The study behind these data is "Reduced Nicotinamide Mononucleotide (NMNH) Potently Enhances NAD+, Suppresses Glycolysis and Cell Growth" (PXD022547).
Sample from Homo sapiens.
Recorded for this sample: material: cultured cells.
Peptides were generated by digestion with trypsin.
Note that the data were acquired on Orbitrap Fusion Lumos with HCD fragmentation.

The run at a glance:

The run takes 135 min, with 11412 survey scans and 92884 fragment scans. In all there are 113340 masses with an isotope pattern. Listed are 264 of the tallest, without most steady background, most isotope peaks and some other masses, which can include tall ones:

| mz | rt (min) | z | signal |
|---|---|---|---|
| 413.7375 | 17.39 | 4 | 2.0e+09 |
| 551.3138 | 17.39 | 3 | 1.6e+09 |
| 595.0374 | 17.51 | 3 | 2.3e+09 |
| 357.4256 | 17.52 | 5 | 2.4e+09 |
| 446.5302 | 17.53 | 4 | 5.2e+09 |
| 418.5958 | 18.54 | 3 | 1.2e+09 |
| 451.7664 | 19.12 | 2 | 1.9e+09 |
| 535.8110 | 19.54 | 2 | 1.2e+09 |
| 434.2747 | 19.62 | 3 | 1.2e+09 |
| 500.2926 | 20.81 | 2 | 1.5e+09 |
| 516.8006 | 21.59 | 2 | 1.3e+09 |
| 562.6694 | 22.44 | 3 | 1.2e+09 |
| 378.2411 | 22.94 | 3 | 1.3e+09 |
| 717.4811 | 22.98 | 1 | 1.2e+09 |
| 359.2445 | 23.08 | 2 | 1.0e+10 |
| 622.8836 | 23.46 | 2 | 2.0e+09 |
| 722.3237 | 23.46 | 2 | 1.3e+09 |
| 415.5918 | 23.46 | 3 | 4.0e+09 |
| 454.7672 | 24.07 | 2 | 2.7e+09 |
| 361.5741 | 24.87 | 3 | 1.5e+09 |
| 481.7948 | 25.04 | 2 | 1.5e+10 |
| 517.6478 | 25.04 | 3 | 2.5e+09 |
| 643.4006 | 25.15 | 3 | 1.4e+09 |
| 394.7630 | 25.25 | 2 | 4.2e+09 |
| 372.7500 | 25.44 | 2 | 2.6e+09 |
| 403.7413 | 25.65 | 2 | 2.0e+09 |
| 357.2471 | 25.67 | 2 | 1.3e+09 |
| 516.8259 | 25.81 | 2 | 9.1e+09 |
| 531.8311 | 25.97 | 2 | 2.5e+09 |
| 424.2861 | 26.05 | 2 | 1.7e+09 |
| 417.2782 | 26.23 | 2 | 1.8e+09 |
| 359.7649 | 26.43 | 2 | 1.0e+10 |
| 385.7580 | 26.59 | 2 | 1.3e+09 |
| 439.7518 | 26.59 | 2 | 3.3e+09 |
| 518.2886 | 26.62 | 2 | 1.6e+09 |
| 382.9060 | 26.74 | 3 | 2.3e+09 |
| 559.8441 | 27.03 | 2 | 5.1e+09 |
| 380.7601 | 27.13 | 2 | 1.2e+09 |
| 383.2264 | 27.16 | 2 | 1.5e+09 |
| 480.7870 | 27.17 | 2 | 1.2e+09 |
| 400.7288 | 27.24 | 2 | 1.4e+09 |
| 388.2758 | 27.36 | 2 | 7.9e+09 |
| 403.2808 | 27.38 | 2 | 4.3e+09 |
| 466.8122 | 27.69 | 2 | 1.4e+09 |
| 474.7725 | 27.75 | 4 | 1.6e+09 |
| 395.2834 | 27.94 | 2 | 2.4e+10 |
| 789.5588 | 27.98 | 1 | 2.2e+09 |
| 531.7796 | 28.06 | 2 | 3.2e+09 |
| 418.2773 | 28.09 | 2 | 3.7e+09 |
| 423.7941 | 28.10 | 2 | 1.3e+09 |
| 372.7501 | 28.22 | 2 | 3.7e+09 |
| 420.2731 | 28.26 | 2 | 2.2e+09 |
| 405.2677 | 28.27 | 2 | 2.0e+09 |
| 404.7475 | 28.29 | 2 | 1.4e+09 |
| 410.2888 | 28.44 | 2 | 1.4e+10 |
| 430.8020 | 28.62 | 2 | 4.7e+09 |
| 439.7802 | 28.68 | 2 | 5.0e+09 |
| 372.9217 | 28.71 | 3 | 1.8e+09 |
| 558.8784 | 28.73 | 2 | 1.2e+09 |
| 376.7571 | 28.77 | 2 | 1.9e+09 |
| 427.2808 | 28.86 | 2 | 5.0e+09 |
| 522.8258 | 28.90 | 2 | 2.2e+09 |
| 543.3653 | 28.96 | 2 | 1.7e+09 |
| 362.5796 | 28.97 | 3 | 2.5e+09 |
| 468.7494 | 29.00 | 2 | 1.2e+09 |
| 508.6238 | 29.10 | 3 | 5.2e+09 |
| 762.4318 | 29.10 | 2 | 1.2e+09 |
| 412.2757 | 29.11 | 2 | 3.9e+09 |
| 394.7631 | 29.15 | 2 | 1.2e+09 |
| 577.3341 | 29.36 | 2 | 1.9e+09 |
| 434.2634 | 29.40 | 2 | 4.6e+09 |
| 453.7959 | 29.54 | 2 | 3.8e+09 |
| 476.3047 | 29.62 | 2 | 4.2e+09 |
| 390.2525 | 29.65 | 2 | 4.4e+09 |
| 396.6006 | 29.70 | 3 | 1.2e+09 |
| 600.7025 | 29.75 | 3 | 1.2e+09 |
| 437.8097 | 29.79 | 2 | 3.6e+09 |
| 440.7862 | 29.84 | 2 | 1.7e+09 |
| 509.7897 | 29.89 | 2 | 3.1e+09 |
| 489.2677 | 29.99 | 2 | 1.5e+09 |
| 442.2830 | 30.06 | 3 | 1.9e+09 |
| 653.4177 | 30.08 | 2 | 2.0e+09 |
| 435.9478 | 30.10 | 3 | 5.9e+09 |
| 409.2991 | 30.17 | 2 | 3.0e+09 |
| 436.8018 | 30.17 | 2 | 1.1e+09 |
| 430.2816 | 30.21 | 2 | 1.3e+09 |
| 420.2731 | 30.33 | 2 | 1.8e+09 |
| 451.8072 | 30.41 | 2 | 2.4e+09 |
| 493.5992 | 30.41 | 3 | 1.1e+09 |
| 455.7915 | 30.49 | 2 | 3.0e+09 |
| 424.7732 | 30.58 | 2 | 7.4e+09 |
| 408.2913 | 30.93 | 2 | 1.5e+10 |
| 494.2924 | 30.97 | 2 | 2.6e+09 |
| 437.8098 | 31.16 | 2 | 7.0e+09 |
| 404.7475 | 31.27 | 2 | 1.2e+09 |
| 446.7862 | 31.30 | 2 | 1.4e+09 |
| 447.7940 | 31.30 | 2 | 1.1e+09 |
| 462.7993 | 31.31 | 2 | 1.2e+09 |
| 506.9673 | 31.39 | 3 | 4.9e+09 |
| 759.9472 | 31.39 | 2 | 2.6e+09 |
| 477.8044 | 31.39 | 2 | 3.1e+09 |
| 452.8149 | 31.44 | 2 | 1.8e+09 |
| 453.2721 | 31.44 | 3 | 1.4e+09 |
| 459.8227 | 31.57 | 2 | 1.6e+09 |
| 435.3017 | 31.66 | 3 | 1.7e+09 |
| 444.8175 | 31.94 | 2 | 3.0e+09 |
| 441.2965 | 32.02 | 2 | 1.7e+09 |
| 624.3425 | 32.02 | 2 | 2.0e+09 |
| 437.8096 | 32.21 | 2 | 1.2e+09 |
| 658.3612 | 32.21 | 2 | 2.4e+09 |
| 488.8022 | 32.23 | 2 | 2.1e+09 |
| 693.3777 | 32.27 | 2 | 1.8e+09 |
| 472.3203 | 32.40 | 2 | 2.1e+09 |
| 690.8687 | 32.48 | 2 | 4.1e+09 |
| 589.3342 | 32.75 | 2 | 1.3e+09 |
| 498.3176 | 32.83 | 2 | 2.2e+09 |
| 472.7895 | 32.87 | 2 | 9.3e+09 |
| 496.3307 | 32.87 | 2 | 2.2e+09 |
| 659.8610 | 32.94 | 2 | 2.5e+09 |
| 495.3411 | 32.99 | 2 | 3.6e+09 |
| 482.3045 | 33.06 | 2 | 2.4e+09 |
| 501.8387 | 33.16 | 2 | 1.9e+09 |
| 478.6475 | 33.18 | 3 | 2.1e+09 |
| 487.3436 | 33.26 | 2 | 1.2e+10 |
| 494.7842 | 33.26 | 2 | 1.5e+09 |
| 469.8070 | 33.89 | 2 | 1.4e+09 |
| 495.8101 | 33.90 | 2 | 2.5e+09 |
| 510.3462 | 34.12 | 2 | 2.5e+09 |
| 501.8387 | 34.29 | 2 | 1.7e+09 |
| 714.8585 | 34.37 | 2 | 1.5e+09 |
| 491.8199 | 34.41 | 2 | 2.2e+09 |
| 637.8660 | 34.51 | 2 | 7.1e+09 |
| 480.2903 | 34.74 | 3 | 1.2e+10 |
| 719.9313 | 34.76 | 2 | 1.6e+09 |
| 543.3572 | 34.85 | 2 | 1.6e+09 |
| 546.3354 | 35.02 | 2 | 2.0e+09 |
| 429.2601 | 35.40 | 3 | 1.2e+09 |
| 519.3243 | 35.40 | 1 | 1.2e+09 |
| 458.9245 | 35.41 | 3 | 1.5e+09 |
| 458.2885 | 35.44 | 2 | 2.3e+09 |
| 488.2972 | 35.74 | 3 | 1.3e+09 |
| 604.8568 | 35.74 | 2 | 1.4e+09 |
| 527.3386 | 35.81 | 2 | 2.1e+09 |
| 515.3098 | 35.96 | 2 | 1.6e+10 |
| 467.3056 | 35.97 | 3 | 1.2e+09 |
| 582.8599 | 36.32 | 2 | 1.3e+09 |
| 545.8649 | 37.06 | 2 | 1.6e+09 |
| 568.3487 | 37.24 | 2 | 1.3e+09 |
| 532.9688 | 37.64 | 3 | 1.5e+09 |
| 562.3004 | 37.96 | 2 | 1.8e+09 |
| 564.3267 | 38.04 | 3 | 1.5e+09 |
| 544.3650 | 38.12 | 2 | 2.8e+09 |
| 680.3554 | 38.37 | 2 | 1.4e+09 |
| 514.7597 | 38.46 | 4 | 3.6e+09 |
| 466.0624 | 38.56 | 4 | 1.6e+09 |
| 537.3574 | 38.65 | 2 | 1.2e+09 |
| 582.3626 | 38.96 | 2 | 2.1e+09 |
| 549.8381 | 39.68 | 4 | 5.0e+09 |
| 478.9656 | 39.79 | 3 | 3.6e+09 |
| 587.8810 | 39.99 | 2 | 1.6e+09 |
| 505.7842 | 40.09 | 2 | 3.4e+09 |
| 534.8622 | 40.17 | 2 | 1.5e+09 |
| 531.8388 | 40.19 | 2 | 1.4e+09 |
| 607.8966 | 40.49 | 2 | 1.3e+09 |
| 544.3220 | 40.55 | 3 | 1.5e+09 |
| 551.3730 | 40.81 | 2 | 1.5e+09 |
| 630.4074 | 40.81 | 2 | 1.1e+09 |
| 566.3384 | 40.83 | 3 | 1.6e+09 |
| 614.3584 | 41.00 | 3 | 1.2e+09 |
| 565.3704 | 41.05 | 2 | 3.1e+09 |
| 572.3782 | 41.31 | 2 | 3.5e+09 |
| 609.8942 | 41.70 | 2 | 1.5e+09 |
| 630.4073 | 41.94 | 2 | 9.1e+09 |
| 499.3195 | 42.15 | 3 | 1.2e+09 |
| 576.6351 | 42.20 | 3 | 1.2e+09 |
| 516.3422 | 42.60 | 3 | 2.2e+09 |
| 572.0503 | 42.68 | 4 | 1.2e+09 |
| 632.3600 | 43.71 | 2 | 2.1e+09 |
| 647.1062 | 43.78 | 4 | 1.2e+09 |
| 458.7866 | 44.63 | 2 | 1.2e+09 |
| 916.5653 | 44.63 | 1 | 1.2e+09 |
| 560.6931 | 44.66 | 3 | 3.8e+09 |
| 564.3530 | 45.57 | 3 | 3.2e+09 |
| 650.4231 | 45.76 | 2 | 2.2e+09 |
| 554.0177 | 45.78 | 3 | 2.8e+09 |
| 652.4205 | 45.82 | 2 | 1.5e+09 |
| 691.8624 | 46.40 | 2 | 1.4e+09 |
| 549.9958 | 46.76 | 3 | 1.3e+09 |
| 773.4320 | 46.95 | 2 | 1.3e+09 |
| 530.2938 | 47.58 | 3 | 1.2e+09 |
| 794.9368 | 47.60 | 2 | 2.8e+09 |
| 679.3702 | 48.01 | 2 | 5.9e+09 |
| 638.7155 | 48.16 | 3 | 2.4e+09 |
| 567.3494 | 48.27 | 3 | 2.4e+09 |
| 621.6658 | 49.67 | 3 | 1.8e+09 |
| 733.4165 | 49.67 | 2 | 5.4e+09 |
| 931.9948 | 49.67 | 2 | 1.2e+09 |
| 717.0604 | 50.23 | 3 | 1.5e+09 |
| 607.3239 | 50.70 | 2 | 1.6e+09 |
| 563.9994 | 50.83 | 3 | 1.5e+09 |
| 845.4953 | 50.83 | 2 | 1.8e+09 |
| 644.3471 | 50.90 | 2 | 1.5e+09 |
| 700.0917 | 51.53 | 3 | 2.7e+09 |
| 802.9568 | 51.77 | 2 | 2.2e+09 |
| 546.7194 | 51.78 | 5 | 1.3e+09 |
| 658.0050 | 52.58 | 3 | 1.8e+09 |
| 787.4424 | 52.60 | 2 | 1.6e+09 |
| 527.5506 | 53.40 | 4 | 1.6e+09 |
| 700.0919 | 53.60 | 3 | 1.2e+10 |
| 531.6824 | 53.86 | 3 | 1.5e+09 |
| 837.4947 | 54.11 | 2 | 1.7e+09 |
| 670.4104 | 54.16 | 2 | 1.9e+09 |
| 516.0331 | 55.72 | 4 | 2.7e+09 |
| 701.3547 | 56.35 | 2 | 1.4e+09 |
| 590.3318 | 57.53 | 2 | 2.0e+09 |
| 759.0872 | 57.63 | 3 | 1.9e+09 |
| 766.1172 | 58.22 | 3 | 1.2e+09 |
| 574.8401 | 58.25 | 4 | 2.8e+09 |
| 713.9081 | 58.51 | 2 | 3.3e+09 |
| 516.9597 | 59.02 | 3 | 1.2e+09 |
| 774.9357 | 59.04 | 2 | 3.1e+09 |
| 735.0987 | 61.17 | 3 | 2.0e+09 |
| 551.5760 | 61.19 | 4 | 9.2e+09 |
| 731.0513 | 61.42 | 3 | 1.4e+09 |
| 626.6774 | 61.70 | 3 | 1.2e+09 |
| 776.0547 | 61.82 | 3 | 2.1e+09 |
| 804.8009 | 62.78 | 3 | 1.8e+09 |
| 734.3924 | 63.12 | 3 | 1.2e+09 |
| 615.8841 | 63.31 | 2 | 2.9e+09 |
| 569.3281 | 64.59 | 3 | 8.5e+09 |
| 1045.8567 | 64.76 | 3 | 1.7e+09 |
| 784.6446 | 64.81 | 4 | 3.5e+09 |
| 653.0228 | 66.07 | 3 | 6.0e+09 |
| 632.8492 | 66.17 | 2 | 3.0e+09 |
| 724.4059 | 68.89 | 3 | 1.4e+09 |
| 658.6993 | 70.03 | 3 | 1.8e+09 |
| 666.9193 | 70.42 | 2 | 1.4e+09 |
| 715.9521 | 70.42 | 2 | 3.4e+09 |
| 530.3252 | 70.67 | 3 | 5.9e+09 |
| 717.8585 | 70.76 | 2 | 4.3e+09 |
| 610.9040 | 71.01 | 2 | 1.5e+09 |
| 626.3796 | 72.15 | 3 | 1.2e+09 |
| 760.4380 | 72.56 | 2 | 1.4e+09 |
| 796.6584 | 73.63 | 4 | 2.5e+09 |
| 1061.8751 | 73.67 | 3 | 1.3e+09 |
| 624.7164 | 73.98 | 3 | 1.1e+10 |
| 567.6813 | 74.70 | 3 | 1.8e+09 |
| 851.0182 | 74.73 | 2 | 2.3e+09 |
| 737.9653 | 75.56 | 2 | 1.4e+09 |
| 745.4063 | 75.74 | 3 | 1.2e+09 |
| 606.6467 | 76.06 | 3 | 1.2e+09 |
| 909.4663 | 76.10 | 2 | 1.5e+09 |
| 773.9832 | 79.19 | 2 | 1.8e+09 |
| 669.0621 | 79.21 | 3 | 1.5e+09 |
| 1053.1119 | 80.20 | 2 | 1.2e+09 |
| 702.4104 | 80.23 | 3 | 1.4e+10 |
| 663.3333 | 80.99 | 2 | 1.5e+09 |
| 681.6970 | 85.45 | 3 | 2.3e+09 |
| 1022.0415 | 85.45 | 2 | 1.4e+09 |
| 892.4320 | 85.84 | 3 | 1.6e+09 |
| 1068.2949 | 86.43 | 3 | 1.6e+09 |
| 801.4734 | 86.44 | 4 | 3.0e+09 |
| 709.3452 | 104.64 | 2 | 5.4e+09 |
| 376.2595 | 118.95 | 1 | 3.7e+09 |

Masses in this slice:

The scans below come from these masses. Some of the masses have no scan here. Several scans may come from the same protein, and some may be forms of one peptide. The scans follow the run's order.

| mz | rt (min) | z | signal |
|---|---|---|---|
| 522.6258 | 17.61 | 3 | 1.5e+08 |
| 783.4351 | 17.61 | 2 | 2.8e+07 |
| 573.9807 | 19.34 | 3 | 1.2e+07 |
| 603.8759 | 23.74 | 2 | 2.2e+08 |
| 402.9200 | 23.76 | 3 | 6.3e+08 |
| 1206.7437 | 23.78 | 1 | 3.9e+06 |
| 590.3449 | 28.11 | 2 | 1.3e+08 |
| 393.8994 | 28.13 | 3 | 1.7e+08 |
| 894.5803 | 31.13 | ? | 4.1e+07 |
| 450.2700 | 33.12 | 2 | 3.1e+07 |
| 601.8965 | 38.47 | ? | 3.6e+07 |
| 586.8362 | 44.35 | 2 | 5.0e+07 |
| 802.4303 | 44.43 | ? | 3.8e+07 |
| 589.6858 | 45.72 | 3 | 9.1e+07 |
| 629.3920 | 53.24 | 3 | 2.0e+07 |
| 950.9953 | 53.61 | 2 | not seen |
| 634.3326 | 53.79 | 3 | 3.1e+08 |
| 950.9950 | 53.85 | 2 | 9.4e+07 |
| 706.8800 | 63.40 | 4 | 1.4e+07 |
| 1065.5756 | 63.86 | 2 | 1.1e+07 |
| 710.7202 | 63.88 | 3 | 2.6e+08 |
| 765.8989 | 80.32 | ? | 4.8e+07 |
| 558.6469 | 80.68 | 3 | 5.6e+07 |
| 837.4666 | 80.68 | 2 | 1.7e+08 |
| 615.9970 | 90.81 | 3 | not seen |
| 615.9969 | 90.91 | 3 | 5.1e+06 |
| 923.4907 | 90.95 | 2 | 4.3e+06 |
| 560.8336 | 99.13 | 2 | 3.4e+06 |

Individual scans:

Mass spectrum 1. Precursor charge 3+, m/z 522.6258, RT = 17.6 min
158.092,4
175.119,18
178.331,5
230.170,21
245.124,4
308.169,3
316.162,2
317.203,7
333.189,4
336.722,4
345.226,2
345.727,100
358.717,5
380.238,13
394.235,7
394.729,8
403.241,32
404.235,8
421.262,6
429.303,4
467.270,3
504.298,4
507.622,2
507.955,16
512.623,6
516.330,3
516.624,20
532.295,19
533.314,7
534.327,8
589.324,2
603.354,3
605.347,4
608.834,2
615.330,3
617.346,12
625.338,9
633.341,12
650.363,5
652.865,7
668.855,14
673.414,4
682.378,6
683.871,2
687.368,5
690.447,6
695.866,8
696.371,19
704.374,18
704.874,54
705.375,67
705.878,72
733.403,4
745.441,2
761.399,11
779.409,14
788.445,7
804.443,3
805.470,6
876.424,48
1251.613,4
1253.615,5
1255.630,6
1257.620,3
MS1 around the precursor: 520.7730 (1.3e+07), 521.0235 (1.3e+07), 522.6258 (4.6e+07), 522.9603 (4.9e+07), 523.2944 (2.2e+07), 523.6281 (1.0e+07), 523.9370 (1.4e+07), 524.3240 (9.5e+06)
Proposed peptide: (tmt)-SSQTQN(deam)K(tmt)ASR
How sure: 99%
Runners-up: -
Ion assignments: 158.092: y1-NH3+, 175.119: y1+, 230.170: tag ion, 245.124: y2-NH3+, 316.162: y3-NH3+, 317.203: b1+, 333.189: y3+, 336.722: y4-H2O++, 345.727: y4++, 394.235: y5-H2O++, 394.729: y5-NH3++, 403.241: y5++, 404.235: b2+, 429.303: int. K(tmt)A, 467.270: y6++, 504.298: a3+, 516.624: precursor-H2O+++, 532.295: b3+, 605.347: a4+, 608.834: b7-NH3++, 615.330: b4-H2O+, 617.346: b7++, 625.338: y9++, 633.341: b4+, 652.865: b8++, 673.414: y4-NH3+, 687.368: b9-H2O++, 690.447: y4+, 733.403: a5+, 761.399: b5+, 788.445: y5-NH3+, 805.470: y5+, 876.424: b6+

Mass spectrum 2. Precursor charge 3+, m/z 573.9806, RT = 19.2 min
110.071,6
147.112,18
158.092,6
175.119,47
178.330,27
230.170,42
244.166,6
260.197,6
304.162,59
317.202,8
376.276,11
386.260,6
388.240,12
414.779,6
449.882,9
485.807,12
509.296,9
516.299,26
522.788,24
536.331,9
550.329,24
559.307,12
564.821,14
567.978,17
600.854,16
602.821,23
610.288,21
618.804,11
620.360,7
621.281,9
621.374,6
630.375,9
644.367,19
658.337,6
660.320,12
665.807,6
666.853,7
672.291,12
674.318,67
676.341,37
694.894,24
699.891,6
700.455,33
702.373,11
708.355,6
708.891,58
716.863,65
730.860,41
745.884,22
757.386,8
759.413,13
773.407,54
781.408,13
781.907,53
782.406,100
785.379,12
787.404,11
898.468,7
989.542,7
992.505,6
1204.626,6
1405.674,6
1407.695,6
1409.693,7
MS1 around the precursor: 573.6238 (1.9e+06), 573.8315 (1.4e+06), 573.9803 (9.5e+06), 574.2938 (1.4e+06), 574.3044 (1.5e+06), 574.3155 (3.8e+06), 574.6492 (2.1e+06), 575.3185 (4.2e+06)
Proposed peptide: (tmt)-SAQPK(tmt)ETSEER
How sure: 99%
Runners-up: -
Ion assignments: 158.092: y1-NH3+, 175.119: y1+, 230.170: tag ion, 304.162: y2+, 317.202: b1+, 388.240: b2+, 485.807: b5++, 516.299: b3+, 550.329: b6++, 567.978: precursor-H2O+++, 600.854: b7++, 602.821: y8++, 621.281: y5+, 644.367: b8++, 658.337: y9-NH3++, 666.853: y9++, 699.891: b9-H2O++, 702.373: y10++, 708.891: b9++, 773.407: b10++, 1204.626: y8+

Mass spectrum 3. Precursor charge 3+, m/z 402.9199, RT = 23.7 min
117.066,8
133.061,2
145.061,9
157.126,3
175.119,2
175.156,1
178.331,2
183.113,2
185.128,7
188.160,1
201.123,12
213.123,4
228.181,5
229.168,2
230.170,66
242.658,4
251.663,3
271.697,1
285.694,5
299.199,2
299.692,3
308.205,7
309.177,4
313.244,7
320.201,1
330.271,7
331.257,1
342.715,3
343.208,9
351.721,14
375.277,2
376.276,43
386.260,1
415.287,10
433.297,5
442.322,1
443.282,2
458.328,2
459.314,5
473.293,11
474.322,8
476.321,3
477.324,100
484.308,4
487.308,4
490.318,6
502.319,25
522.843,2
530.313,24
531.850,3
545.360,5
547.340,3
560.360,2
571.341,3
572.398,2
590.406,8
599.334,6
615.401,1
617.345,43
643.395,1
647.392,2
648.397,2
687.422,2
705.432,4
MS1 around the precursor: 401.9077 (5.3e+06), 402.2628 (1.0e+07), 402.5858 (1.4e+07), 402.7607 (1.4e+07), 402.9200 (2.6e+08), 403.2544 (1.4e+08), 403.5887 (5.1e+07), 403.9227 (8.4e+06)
Proposed peptide: SGK(tmt)DLTK(tmt)
How sure: 99%
Runners-up: -
Ion assignments: 117.066: a2+, 145.061: b2+, 230.170: tag ion, 242.658: b3-H2O++, 251.663: b3++, 309.177: b4++, 376.276: y1+, 415.287: int. GK(tmt), 459.314: y2-H2O+, 473.293: int. K(tmt)D, 474.322: a3+, 477.324: y2+, 484.308: b3-H2O+, 502.319: b3+, 522.843: y5-H2O++, 530.313: int. GK(tmt)D, 531.850: y5++, 560.360: y6++, 572.398: y3-H2O+, 590.406: y3+, 599.334: b4-H2O+, 617.345: b4+, 643.395: int. GK(tmt)DL, 687.422: y4-H2O+, 705.432: y4+

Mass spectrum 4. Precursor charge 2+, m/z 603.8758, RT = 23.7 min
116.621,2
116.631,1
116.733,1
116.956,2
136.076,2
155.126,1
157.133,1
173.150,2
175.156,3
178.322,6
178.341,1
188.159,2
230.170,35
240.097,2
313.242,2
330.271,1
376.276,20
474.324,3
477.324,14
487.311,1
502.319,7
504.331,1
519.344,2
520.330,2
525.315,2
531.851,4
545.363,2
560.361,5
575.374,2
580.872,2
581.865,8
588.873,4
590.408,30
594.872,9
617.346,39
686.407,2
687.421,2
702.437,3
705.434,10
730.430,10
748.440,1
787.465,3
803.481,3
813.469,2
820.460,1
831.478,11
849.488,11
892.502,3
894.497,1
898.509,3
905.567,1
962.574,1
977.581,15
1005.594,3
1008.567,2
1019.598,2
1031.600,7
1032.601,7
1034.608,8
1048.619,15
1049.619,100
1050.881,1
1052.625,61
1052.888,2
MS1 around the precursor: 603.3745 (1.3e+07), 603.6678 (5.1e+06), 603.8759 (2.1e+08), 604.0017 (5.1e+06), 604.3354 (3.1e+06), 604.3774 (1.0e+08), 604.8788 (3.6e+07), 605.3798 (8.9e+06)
The same neutral mass as scan 3, in a different charge state and at about the same time. Recurring here: scan 3's b3+, b4+, y1+, y2+, y3+, y4+, y5++ and y6++.
Proposed peptide: SGK(tmt)DLTK(tmt)
How sure: 99%
Runners-up: -
Ion assignments: 230.170: tag ion, 376.276: y1+, 474.324: a3+, 477.324: y2+, 502.319: b3+, 531.851: y5++, 560.361: y6++, 590.408: y3+, 594.872: precursor-H2O++, 617.346: b4+, 687.421: y4-H2O+, 702.437: a5+, 705.434: y4+, 730.430: b5+, 803.481: a6+, 813.469: b6-H2O+, 831.478: b6+

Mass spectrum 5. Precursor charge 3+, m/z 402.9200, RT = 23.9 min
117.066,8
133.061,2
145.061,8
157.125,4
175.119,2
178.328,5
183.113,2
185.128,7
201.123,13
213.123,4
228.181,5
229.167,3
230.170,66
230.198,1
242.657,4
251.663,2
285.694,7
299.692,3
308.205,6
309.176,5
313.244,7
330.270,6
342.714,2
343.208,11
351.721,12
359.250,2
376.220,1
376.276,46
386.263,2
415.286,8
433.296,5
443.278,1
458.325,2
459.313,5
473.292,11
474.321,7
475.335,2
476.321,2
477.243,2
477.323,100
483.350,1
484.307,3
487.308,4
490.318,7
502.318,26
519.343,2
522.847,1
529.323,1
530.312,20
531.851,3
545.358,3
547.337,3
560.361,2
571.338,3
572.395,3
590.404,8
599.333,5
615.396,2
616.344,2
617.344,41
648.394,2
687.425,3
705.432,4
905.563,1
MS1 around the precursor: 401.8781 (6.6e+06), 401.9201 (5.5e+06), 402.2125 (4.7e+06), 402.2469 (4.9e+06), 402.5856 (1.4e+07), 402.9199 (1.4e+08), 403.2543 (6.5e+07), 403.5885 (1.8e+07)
The same precursor as scan 3 and at about the same time. Shared peaks include scan 3's b4+, b4++, y1+, y2+, y3+, y4+, y5++ and y6++.
Proposed peptide: SGK(tmt)DLTK(tmt)
How sure: 99%
Runners-up: -
Ion assignments: 117.066: a2+, 145.061: b2+, 230.170: tag ion, 242.657: b3-H2O++, 251.663: b3++, 309.176: b4++, 359.250: y1-NH3+, 376.276: y1+, 415.286: int. GK(tmt), 459.313: y2-H2O+, 473.292: int. K(tmt)D, 474.321: a3+, 477.323: y2+, 484.307: b3-H2O+, 502.318: b3+, 522.847: y5-H2O++, 530.312: int. GK(tmt)D, 531.851: y5++, 560.361: y6++, 572.395: y3-H2O+, 590.404: y3+, 599.333: b4-H2O+, 617.344: b4+, 687.425: y4-H2O+, 705.432: y4+

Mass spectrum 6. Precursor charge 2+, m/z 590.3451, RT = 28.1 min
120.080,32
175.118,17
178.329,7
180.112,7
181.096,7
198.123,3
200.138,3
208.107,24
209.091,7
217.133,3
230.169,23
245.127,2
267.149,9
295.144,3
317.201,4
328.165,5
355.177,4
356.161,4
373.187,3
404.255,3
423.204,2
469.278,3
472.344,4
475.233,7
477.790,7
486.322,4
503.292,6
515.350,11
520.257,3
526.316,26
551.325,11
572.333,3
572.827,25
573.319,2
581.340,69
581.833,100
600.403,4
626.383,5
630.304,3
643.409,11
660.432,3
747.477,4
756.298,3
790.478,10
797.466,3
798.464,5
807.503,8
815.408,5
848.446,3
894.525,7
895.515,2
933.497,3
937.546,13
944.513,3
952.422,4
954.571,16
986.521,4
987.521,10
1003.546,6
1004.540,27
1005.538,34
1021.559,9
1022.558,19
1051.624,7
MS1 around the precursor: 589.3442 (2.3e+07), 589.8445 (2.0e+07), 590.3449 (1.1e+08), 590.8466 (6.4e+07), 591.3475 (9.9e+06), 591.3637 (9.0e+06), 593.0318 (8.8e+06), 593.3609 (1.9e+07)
Proposed peptide: QPFFQK(tmt)R
How sure: 95%
Runners-up: -
Ion assignments: 120.080: immonium F, 175.118: y1+, 198.123: a2+, 208.107: b2-H2O+, 209.091: b2-NH3+, 217.133: int. PF-CO, 230.169: tag ion, 245.127: int. PF, 267.149: int. FF-CO, 295.144: int. FF, 355.177: b3-H2O+, 356.161: b3-NH3+, 373.187: b3+, 404.255: y4++, 423.204: int. FFQ, 469.278: y5-NH3++, 477.790: y5++, 486.322: int. QK(tmt), 503.292: b6++, 515.350: y2-NH3+, 520.257: b4+, 526.316: y6++, 581.340: precursor-H2O++, 581.833: precursor-NH3++, 630.304: b5-H2O+, 643.409: y3-NH3+, 660.432: y3+, 790.478: y4-NH3+, 807.503: y4+, 937.546: y5-NH3+, 954.571: y5+, 1051.624: y6+

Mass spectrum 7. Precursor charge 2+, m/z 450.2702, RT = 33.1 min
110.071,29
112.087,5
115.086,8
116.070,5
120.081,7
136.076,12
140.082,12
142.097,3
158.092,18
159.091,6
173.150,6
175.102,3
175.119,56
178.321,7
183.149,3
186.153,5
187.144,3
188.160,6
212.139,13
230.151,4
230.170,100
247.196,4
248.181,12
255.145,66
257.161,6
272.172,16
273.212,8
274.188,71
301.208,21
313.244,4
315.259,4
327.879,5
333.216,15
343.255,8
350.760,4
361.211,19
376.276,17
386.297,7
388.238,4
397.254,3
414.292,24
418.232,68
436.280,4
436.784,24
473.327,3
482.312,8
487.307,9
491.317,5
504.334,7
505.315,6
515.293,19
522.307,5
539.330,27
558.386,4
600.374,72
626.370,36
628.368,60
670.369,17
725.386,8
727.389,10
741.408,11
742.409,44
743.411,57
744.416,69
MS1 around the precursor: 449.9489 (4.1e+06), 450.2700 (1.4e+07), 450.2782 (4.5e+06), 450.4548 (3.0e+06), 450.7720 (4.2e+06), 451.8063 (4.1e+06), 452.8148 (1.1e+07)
Proposed peptide: none found

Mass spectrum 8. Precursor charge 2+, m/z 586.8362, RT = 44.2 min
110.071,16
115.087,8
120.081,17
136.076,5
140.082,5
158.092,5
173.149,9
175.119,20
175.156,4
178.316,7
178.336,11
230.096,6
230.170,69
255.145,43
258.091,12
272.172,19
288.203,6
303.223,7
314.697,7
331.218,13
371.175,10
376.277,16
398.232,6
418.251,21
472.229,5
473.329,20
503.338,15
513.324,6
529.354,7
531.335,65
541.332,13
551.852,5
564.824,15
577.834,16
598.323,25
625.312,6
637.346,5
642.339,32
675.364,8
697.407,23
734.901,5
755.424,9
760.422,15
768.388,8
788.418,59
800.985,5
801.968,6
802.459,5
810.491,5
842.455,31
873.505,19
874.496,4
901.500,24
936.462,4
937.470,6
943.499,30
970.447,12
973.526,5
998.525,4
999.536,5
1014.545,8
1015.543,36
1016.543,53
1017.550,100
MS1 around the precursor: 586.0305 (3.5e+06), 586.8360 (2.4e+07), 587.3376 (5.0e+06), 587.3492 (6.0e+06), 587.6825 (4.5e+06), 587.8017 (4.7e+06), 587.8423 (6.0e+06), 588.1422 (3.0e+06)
Proposed peptide: (tmt)-TSLPC(cam)IPR
How sure: 99%
Runners-up: -
Ion assignments: 158.092: y1-NH3+, 175.119: y1+, 230.170: tag ion, 255.145: y2-NH3+, 272.172: y2+, 303.223: a1+, 331.218: b1+, 371.175: int. LPC(cam), 418.251: b2+, 503.338: a3+, 513.324: b3-H2O+, 531.335: b3+, 577.834: precursor-H2O++, 625.312: y5-NH3+, 642.339: y5+, 755.424: y6+, 760.422: a5+, 788.418: b5+, 842.455: y7+, 873.505: a6+, 901.500: b6+

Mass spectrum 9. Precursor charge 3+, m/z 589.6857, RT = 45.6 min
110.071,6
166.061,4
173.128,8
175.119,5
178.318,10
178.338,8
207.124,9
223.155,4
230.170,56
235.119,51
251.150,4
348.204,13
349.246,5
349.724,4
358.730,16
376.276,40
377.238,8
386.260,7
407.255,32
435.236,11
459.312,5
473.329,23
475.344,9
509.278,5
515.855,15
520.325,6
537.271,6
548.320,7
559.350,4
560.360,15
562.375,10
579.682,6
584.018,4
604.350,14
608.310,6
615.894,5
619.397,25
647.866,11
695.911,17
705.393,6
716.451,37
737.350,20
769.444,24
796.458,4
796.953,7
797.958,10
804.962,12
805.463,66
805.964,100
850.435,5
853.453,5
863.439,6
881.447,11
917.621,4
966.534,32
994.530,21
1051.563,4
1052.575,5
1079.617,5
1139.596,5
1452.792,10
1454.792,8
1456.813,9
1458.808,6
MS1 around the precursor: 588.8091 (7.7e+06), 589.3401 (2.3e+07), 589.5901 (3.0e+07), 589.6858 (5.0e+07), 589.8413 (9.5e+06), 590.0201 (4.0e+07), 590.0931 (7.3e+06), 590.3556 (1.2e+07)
Proposed peptide: (tmt)-FC(cam)AEIK(tmt)SPK(tmt)
How sure: 99%
Runners-up: -
Ion assignments: 230.170: tag ion, 349.246: a1+, 376.276: y1+, 377.238: b1+, 459.312: y4++, 473.329: y2+, 509.278: a2+, 515.855: y5++, 537.271: b2+, 560.360: y3+, 584.018: precursor-NH3+++, 604.350: b6++, 608.310: b3+, 615.894: y7++, 647.866: b7++, 695.911: y8++, 737.350: b4+, 850.435: b5+, 917.621: y4+

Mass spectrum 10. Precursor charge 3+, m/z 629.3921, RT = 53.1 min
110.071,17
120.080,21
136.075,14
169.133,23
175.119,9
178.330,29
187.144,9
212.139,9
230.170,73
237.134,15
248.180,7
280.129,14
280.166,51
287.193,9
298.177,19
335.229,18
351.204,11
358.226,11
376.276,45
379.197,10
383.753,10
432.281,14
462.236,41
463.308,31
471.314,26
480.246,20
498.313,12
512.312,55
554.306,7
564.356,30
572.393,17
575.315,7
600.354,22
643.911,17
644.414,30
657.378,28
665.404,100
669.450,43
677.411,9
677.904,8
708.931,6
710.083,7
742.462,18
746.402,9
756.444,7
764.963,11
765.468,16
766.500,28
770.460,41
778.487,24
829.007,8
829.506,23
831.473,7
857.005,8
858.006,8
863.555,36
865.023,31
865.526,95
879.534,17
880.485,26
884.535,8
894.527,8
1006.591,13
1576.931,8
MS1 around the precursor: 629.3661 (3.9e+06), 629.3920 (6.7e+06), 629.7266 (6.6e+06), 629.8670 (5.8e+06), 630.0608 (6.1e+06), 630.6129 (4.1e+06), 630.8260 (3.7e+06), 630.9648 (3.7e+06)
Proposed peptide: (tmt)-GALEGLPRPPPPVK(tmt)
How sure: 99%
Runners-up: -
Ion assignments: 230.170: tag ion, 287.193: b1+, 335.229: y4++, 358.226: b2+, 376.276: y1+, 383.753: y5++, 432.281: y6++, 471.314: b3+, 512.312: b8++, 572.393: y3+, 600.354: b4+, 643.911: y10++, 657.378: b5+, 669.450: y4+, 742.462: a6+, 764.963: y12++, 765.468: y12++ isotope, 766.500: y5+, 770.460: b6+, 863.555: y6+, 1006.591: b8-NH3+

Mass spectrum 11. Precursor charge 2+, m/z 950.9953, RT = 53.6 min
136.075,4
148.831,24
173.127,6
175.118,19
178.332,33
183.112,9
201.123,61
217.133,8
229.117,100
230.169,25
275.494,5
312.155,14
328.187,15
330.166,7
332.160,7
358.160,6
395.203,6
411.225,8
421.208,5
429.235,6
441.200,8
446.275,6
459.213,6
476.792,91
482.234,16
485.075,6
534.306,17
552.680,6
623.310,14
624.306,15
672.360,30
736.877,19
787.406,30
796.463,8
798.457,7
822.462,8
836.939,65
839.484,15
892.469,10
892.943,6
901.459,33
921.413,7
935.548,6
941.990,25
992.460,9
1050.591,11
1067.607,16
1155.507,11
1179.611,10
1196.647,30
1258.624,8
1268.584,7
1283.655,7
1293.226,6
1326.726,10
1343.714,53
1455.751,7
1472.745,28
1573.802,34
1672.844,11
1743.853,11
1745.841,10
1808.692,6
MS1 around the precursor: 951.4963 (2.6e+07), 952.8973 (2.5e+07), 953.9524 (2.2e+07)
Proposed peptide: VEVTEFEDIK(tmt)SGYR
How sure: 99%
Runners-up: -
Ion assignments: 136.075: immonium Y, 175.118: y1+, 201.123: a2+, 229.117: b2+, 230.169: tag ion, 312.155: int. EVT-H2O, 328.187: b3+, 330.166: int. EVT, 358.160: int. EDI, 395.203: y3+, 411.225: b4-H2O+, 429.235: b4+, 482.234: y4+, 534.306: y7++, 672.360: y9++, 736.877: y10++, 787.406: y11++, 822.462: y5-NH3+, 836.939: y12++, 839.484: y5+, 892.943: y13-NH3++, 901.459: y13++, 935.548: y6-NH3+, 941.990: precursor-H2O++, 1067.607: y7+, 1179.611: y8-NH3+, 1196.647: y8+, 1343.714: y9+, 1472.745: y10+, 1573.802: y11+

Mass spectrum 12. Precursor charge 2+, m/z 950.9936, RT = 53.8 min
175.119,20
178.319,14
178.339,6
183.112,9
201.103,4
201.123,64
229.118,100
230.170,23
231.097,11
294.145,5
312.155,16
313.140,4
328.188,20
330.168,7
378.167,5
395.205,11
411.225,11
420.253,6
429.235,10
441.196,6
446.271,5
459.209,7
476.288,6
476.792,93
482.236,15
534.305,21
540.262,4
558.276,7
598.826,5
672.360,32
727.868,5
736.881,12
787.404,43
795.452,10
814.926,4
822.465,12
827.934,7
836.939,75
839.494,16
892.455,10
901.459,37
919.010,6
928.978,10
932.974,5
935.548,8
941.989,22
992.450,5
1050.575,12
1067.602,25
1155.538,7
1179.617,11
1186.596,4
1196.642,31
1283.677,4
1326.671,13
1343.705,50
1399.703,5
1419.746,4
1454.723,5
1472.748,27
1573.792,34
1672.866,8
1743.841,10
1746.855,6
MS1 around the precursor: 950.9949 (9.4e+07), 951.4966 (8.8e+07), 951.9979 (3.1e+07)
The same precursor as scan 11 and at about the same time. The peaks in common include scan 11's y9+, y9++, y10+, y10++, y11+, y11++, y12++ and y13++.
Proposed peptide: VEVTEFEDIK(tmt)SGYR
How sure: 99%
Runners-up: -
Ion assignments: 175.119: y1+, 201.123: a2+, 229.118: b2+, 230.170: tag ion, 231.097: int. TE, 312.155: int. EVT-H2O, 328.188: b3+, 330.168: int. EVT, 378.167: int. TEF, 395.205: y3+, 411.225: b4-H2O+, 429.235: b4+, 459.209: int. EVTE, 482.236: y4+, 534.305: y7++, 540.262: b5-H2O+, 558.276: b5+, 598.826: y8++, 672.360: y9++, 727.868: y10-H2O++, 736.881: y10++, 787.404: y11++, 822.465: y5-NH3+, 827.934: y12-H2O++, 836.939: y12++, 839.494: y5+, 892.455: y13-H2O++, 901.459: y13++, 935.548: y6-NH3+, 941.989: precursor-H2O++, 1050.575: y7-NH3+, 1067.602: y7+, 1179.617: y8-NH3+, 1196.642: y8+, 1326.671: y9-NH3+, 1343.705: y9+, 1419.746: b10+, 1472.748: y10+, 1573.792: y11+, 1672.866: y12+

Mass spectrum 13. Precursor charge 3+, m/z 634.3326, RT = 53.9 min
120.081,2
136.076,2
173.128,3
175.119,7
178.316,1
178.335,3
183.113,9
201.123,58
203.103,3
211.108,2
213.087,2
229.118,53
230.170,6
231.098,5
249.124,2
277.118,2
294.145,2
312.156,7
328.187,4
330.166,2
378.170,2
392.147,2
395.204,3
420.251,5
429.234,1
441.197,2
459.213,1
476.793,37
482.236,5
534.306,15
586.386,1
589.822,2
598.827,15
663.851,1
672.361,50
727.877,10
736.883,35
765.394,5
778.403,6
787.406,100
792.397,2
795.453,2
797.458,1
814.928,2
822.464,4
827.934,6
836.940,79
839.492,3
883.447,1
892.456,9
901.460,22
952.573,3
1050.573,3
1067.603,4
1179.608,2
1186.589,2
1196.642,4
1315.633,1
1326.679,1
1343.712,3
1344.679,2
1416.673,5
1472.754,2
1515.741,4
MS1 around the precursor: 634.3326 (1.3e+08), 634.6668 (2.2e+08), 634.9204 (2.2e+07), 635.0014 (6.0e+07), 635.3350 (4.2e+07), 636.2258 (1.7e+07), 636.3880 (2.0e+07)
Same neutral mass as scan 11, in a different charge state and at about the same time. The peaks in common include that scan's y8+, y9+, y9++, y10+, y10++, y11++, y12++ and y13++.
Proposed peptide: VEVTEFEDIK(tmt)SGYR
How sure: 99%
Runners-up: -
Ion assignments: 120.081: immonium F, 136.076: immonium Y, 175.119: y1+, 201.123: a2+, 203.103: int. TE-CO, 211.108: b2-H2O+, 213.087: int. TE-H2O, 229.118: b2+, 230.170: tag ion, 231.098: int. TE, 249.124: int. EF-CO, 277.118: int. EF, 312.156: int. EVT-H2O, 328.187: b3+, 330.166: int. EVT, 392.147: int. FED, 395.204: y3+, 420.251: y5++, 429.234: b4+, 476.793: y6++, 482.236: y4+, 534.306: y7++, 589.822: y8-H2O++, 598.827: y8++, 663.851: y9-NH3++, 672.361: y9++, 727.877: y10-H2O++, 736.883: y10++, 778.403: y11-H2O++, 787.406: y11++, 822.464: y5-NH3+, 827.934: y12-H2O++, 836.940: y12++, 839.492: y5+, 892.456: y13-H2O++, 901.460: y13++, 952.573: y6+, 1050.573: y7-NH3+, 1067.603: y7+, 1196.642: y8+, 1326.679: y9-NH3+, 1343.712: y9+, 1472.754: y10+

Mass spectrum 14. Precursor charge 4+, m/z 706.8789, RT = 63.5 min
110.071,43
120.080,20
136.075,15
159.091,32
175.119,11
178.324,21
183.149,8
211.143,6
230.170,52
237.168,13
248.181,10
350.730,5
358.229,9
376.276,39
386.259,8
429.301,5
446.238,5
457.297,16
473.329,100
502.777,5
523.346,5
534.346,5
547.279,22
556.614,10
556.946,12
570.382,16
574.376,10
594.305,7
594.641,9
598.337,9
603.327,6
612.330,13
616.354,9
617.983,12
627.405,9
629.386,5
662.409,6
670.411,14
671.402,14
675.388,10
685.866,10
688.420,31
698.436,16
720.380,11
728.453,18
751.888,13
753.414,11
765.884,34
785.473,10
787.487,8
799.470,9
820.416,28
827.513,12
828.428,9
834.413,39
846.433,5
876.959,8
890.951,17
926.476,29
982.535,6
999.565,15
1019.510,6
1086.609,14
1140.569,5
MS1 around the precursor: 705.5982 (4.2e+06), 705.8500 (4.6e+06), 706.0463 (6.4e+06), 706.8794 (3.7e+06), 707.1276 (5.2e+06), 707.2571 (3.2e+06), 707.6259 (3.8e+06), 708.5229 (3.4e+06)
Proposed peptide: none found

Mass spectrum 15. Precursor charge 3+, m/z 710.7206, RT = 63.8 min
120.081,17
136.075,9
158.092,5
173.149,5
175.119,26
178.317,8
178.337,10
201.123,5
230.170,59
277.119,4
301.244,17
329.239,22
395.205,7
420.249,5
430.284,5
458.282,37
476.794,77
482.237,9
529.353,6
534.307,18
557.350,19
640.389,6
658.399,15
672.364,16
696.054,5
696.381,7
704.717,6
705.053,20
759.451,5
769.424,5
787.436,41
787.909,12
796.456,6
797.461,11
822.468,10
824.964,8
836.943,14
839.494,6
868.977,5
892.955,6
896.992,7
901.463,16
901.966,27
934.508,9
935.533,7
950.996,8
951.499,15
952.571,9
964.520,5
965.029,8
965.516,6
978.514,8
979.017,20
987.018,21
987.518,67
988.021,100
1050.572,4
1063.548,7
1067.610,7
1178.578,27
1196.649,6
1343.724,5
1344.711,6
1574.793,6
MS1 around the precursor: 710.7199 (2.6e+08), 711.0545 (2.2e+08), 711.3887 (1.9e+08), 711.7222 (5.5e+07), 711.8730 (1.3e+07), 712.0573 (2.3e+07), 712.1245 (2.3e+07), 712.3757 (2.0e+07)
Against scan 11, this peptide measures about 229.16 Da heavier. The peaks in common include that scan's y5+, y7+, y7++, y8+, y9+, y9++, y12++ and y13++. Shifted by that mass: that scan's b2+ to 458.282, b3+ to 557.350, b4+ to 658.399.
Proposed peptide: (tmt)-VEVTEFEDIK(tmt)SGYR
How sure: 99%
Runners-up: -
Ion assignments: 120.081: immonium F, 136.075: immonium Y, 158.092: y1-NH3+, 175.119: y1+, 201.123: int. VT, 230.170: tag ion, 277.119: int. EF, 301.244: a1+, 329.239: b1+, 395.205: y3+, 420.249: y5++, 430.284: a2+, 458.282: b2+, 476.794: y6++, 482.237: y4+, 529.353: a3+, 534.307: y7++, 557.350: b3+, 640.389: b4-H2O+, 658.399: b4+, 672.364: y9++, 704.717: precursor-H2O+++, 705.053: precursor-NH3+++, 759.451: a5+, 769.424: b5-H2O+, 787.436: b5+, 822.468: y5-NH3+, 824.964: b10++, 836.943: y12++, 839.494: y5+, 892.955: y13-NH3++, 896.992: b12++, 901.463: y13++, 901.966: y13++ isotope, 934.508: b6+, 952.571: y6+, 1050.572: y7-NH3+, 1063.548: b7+, 1067.610: y7+, 1178.578: b8+, 1196.649: y8+, 1343.724: y9+

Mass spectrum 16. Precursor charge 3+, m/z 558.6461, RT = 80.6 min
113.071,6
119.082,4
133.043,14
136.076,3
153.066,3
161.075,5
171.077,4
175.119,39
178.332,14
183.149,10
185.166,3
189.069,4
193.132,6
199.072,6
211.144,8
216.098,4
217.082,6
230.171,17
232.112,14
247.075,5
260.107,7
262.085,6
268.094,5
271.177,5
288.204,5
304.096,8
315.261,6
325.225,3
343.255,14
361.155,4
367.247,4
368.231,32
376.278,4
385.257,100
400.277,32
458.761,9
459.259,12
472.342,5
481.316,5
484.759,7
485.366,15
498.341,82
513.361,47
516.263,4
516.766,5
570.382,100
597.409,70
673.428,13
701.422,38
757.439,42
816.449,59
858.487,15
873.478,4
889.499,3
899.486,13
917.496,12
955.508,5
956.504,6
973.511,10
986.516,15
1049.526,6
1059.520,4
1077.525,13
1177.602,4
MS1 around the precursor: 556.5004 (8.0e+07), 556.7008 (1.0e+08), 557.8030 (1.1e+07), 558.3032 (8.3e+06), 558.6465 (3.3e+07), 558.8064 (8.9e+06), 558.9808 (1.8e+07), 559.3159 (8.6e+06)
Proposed peptide: (tmt)-LGIGMDTC(cam)VIPLR
How sure: 99%
Runners-up: -
Ion assignments: 133.043: immonium C(cam), 161.075: int. GM-CO, 175.119: y1+, 183.149: int. IP-CO, 189.069: int. GM, 193.132: y3++, 199.072: int. DT-H2O, 211.144: int. IP, 217.082: int. DT, 230.171: tag ion, 232.112: int. C(cam)V-CO, 247.075: int. MD, 260.107: int. C(cam)V, 262.085: int. TC(cam), 271.177: y2-NH3+, 288.204: y2+, 304.096: int. GMD, 315.261: a1+, 343.255: b1+, 361.155: int. TC(cam)V, 367.247: y3-H2O+, 368.231: y3-NH3+, 385.257: y3+, 400.277: b2+, 481.316: y4-NH3+, 485.366: a3+, 498.341: y4+, 513.361: b3+, 570.382: b4+, 597.409: y5+, 673.428: a5+, 701.422: b5+, 757.439: y6+, 816.449: b6+, 858.487: y7+, 889.499: a7+, 899.486: b7-H2O+, 917.496: b7+, 955.508: y8-H2O+, 956.504: y8-H2O+ isotope, 973.511: y8+, 1059.520: b8-H2O+, 1077.525: b8+

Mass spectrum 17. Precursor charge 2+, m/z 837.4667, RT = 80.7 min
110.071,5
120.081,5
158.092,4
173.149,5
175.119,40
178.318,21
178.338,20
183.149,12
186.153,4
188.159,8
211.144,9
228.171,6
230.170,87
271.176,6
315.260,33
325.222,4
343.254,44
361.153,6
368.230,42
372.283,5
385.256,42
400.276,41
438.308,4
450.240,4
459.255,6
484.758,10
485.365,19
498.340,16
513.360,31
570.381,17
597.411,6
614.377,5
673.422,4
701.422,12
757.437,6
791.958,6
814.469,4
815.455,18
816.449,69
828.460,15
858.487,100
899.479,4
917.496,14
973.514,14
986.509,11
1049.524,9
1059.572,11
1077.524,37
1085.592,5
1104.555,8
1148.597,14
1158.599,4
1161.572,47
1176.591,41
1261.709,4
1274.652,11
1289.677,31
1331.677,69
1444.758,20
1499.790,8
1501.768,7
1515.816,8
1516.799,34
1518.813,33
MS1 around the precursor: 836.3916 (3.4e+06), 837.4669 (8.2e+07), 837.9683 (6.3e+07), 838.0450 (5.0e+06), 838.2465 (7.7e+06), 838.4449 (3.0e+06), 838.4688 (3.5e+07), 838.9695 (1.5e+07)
Same neutral mass as scan 16, at another charge and at about the same time. Shared peaks include scan 16's b8+, y1+, y3+, y4+, y5+, y6+, y7+ and y8+.
Proposed peptide: (tmt)-LGIGMDTC(cam)VIPLR
How sure: 99%
Runners-up: -
Ion assignments: 158.092: y1-NH3+, 175.119: y1+, 183.149: int. IP-CO, 211.144: int. IP, 230.170: tag ion, 271.176: y2-NH3+, 315.260: a1+, 343.254: b1+, 361.153: int. TC(cam)V, 368.230: y3-NH3+, 372.283: a2+, 385.256: y3+, 400.276: b2+, 485.365: a3+, 498.340: y4+, 513.360: b3+, 570.381: b4+, 597.411: y5+, 673.422: a5+, 701.422: b5+, 757.437: y6+, 816.449: b6+, 828.460: precursor-H2O++, 858.487: y7+, 899.479: b7-H2O+, 917.496: b7+, 973.514: y8+, 1049.524: a8+, 1077.524: b8+, 1104.555: y9+, 1148.597: a9+, 1161.572: y10+, 1176.591: b9+, 1274.652: y11+, 1289.677: b10+, 1331.677: y12+

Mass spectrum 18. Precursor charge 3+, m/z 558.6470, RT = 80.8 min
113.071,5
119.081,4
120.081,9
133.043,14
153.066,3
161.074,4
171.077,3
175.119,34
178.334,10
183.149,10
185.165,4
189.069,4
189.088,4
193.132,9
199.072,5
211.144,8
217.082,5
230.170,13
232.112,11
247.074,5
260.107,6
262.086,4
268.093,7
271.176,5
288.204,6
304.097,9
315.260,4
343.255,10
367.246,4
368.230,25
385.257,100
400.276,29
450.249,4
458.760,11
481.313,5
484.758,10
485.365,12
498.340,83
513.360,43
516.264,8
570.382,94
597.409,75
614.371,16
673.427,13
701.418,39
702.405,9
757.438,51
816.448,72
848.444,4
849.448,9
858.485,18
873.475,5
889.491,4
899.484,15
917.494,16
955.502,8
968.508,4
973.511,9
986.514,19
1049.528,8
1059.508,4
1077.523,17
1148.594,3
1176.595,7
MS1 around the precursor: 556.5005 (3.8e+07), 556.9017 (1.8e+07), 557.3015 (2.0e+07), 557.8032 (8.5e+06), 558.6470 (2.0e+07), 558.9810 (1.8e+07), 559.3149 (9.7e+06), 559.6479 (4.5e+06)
The same neutral mass as scan 17, in a different charge state and at about the same time. Shared peaks include that scan's b9+, y1+, y3+, y4+, y5+, y6+, y7+ and y8+.
Proposed peptide: (tmt)-LGIGMDTC(cam)VIPLR
How sure: 99%
Runners-up: -
Ion assignments: 133.043: immonium C(cam), 161.074: int. GM-CO, 175.119: y1+, 183.149: int. IP-CO, 189.069: int. GM, 189.088: int. DT-CO, 193.132: y3++, 199.072: int. DT-H2O, 211.144: int. IP, 217.082: int. DT, 230.170: tag ion, 232.112: int. C(cam)V-CO, 247.074: int. MD, 260.107: int. C(cam)V, 262.086: int. TC(cam), 271.176: y2-NH3+, 288.204: y2+, 304.097: int. GMD, 315.260: a1+, 343.255: b1+, 367.246: y3-H2O+, 368.230: y3-NH3+, 385.257: y3+, 400.276: b2+, 481.313: y4-NH3+, 485.365: a3+, 498.340: y4+, 513.360: b3+, 570.382: b4+, 597.409: y5+, 673.427: a5+, 701.418: b5+, 757.438: y6+, 816.448: b6+, 858.485: y7+, 899.484: b7-H2O+, 917.494: b7+, 955.502: y8-H2O+, 973.511: y8+, 1049.528: a8+, 1059.508: b8-H2O+, 1077.523: b8+, 1148.594: a9+, 1176.595: b9+

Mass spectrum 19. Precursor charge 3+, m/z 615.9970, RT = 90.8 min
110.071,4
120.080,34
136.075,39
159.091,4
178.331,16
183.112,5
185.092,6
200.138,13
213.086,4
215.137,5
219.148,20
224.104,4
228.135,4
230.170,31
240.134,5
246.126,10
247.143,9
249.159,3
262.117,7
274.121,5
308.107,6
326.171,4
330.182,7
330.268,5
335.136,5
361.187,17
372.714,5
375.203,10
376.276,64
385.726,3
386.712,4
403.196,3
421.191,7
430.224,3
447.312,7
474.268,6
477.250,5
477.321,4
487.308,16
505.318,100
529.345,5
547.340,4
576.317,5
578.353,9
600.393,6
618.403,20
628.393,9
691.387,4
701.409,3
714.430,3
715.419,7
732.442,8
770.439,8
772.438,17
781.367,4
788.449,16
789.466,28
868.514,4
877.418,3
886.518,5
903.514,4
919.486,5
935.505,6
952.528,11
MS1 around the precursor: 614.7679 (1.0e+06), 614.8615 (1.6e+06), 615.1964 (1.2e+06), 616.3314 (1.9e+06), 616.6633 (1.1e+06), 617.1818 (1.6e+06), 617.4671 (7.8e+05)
Proposed peptide: VFNLFC(cam)LYGNIEK(tmt)
How sure: 99%
Runners-up: -
Ion assignments: 120.080: immonium F, 136.075: immonium Y, 200.138: int. NL-CO, 219.148: a2+, 228.135: int. NL, 230.170: tag ion, 246.126: int. C(cam)L-CO, 247.143: b2+, 262.117: int. FN, 274.121: int. C(cam)L, 308.107: int. FC(cam), 335.136: int. YGN, 361.187: b3+, 375.203: int. FNL, 376.276: y1+, 421.191: int. LFC(cam), 474.268: b4+, 487.308: y2-H2O+, 505.318: y2+, 600.393: y3-H2O+, 618.403: y3+, 714.430: y4-H2O+, 715.419: y4-NH3+, 732.442: y4+, 772.438: y5-NH3+, 781.367: b6+, 789.466: y5+, 877.418: b7-NH3+, 935.505: y6-NH3+, 952.528: y6+

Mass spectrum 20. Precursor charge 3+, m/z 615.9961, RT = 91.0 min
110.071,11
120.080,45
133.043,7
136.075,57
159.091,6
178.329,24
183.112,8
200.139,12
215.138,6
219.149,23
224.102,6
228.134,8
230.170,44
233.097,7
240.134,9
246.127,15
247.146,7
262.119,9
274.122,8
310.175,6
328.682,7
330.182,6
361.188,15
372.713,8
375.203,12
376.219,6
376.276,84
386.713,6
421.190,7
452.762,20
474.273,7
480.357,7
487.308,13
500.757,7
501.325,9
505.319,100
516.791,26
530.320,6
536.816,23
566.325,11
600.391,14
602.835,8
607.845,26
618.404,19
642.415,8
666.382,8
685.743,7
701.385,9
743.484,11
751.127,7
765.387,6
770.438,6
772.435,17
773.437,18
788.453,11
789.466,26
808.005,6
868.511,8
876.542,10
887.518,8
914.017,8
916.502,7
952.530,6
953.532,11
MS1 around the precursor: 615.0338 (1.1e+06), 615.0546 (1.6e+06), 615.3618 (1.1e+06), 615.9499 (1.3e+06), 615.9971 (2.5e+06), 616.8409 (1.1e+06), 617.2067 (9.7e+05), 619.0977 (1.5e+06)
The same precursor as scan 19 and at about the same time. The peaks in common include that scan's b2+, b3+, b4+, y1+, y2+, y3+, y5+ and y6+.
Proposed peptide: VFNLFC(cam)LYGNIEK(tmt)
How sure: 99%
Runners-up: -
Ion assignments: 120.080: immonium F, 133.043: immonium C(cam), 136.075: immonium Y, 200.139: int. NL-CO, 219.149: a2+, 228.134: int. NL, 230.170: tag ion, 246.127: int. C(cam)L-CO, 247.146: b2+, 262.119: int. FN, 274.122: int. C(cam)L, 361.188: b3+, 375.203: int. FNL, 376.276: y1+, 421.190: int. LFC(cam), 474.273: b4+, 487.308: y2-H2O+, 505.319: y2+, 600.391: y3-H2O+, 618.404: y3+, 772.435: y5-NH3+, 789.466: y5+, 952.530: y6+

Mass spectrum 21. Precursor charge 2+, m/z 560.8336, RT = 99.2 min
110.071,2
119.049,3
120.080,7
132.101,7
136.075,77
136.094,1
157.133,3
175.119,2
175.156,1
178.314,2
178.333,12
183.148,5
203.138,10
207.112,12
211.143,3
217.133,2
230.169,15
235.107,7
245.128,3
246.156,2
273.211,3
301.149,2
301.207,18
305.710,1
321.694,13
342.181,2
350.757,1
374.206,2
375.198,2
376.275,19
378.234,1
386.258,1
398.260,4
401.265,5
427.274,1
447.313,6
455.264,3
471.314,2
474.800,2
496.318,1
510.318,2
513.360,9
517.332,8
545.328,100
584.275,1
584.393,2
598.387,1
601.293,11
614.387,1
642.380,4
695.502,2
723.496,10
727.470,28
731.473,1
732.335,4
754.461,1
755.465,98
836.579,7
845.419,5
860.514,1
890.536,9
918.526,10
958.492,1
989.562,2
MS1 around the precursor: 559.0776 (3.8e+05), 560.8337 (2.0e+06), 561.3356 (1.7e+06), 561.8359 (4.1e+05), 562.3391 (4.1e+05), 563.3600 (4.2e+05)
Proposed peptide: (tmt)-APFPLYAL
How sure: 99%
Runners-up: -
Ion assignments: 120.080: immonium F, 132.101: y1+, 136.075: immonium Y, 183.148: int. PL-CO, 203.138: y2+, 207.112: int. YA-CO, 211.143: int. PL, 217.133: int. PF-CO, 230.169: tag ion, 235.107: int. YA, 245.128: int. PF, 273.211: a1+, 301.207: b1+, 342.181: int. PFP, 374.206: int. PLY, 398.260: b2+, 455.264: int. PFPL, 517.332: a3+, 545.328: b3+, 614.387: a4+, 642.380: b4+, 727.470: a5+, 755.465: b5+, 890.536: a6+, 918.526: b6+, 989.562: b7+

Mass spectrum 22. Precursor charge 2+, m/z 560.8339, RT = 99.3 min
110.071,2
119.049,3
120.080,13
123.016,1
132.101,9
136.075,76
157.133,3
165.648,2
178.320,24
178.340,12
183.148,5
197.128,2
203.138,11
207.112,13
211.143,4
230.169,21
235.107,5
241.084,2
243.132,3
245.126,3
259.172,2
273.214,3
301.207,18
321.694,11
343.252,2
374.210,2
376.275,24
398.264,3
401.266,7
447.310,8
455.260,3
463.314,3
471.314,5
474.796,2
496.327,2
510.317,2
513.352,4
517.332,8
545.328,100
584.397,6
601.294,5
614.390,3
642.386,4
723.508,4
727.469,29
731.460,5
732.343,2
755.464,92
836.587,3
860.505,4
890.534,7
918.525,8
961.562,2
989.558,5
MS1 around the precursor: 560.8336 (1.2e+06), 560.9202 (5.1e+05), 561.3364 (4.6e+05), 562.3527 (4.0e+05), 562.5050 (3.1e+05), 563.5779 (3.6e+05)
The same precursor as scan 21 and at about the same time. Recurring here: that scan's b2+, b3+, b4+, b5+, b6+, b7+, y1+ and y2+.
Proposed peptide: (tmt)-APFPLYAL
How sure: 99%
Runners-up: -
Ion assignments: 120.080: immonium F, 132.101: y1+, 136.075: immonium Y, 183.148: int. PL-CO, 203.138: y2+, 207.112: int. YA-CO, 211.143: int. PL, 230.169: tag ion, 235.107: int. YA, 245.126: int. PF, 273.214: a1+, 301.207: b1+, 374.210: int. PLY, 398.264: b2+, 517.332: a3+, 545.328: b3+, 642.386: b4+, 727.469: a5+, 755.464: b5+, 890.534: a6+, 918.525: b6+, 989.558: b7+

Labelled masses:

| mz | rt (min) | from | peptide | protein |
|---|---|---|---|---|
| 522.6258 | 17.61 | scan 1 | (tmt)-SSQTQN(deam)K(tmt)ASR | SET (or a close relative) |
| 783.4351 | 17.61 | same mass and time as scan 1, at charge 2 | (tmt)-SSQTQN(deam)K(tmt)ASR | SET (or a close relative) |
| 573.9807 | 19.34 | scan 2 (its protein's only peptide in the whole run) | (tmt)-SAQPK(tmt)ETSEER | CKAP2 (rests on one peptide) |
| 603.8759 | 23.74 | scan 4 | SGK(tmt)DLTK(tmt) | SET |
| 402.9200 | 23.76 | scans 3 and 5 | SGK(tmt)DLTK(tmt) | SET |
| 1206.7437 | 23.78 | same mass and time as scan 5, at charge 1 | SGK(tmt)DLTK(tmt) | SET |
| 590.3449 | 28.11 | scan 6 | QPFFQK(tmt)R | SET (or a close relative) |
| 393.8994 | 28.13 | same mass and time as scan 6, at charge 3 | QPFFQK(tmt)R | SET (or a close relative) |
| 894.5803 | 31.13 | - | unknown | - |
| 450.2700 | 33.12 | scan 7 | unknown | - |
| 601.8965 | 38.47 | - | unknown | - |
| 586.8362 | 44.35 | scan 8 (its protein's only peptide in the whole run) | (tmt)-TSLPC(cam)IPR | PDE3A (rests on one peptide) |
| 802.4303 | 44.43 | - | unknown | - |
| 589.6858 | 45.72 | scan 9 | (tmt)-FC(cam)AEIK(tmt)SPK(tmt) | SEPHS1 |
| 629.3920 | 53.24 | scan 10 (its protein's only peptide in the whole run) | (tmt)-GALEGLPRPPPPVK(tmt) | PM20D2 (rests on one peptide) |
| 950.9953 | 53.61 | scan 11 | VEVTEFEDIK(tmt)SGYR | SET (or a close relative) |
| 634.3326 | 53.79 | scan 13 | VEVTEFEDIK(tmt)SGYR | SET (or a close relative) |
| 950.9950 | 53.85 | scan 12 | VEVTEFEDIK(tmt)SGYR | SET (or a close relative) |
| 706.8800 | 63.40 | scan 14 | unknown | - |
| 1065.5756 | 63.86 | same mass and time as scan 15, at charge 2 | (tmt)-VEVTEFEDIK(tmt)SGYR | SET (or a close relative) |
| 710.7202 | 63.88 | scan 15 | (tmt)-VEVTEFEDIK(tmt)SGYR | SET (or a close relative) |
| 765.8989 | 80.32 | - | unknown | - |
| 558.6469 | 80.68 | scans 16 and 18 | (tmt)-LGIGMDTC(cam)VIPLR | SEPHS1 |
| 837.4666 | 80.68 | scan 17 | (tmt)-LGIGMDTC(cam)VIPLR | SEPHS1 |
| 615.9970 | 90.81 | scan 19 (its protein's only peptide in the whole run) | VFNLFC(cam)LYGNIEK(tmt) | HNRNPLL (rests on one peptide) |
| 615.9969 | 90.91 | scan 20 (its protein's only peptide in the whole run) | VFNLFC(cam)LYGNIEK(tmt) | HNRNPLL (rests on one peptide) |
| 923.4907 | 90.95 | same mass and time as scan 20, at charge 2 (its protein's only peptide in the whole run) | VFNLFC(cam)LYGNIEK(tmt) | HNRNPLL (rests on one peptide) |
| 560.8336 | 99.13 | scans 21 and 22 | (tmt)-APFPLYAL | PREB |

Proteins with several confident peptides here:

- Scans 1, 3, 4, 5, 6, 11, 12, 13 and 15: 4 peptides of Protein SET (SET, Q01105). These scans cover residues 78-84, 123-136, 175-181 and 183-192 of its 290 residues. 3 of the peptides could also come from a close relative.
- Scans 9, 16, 17 and 18: 2 peptides of Selenide, water dikinase 1 (SEPHS1, P49903). These scans cover residues 64-76 and 336-344 of its 392 residues.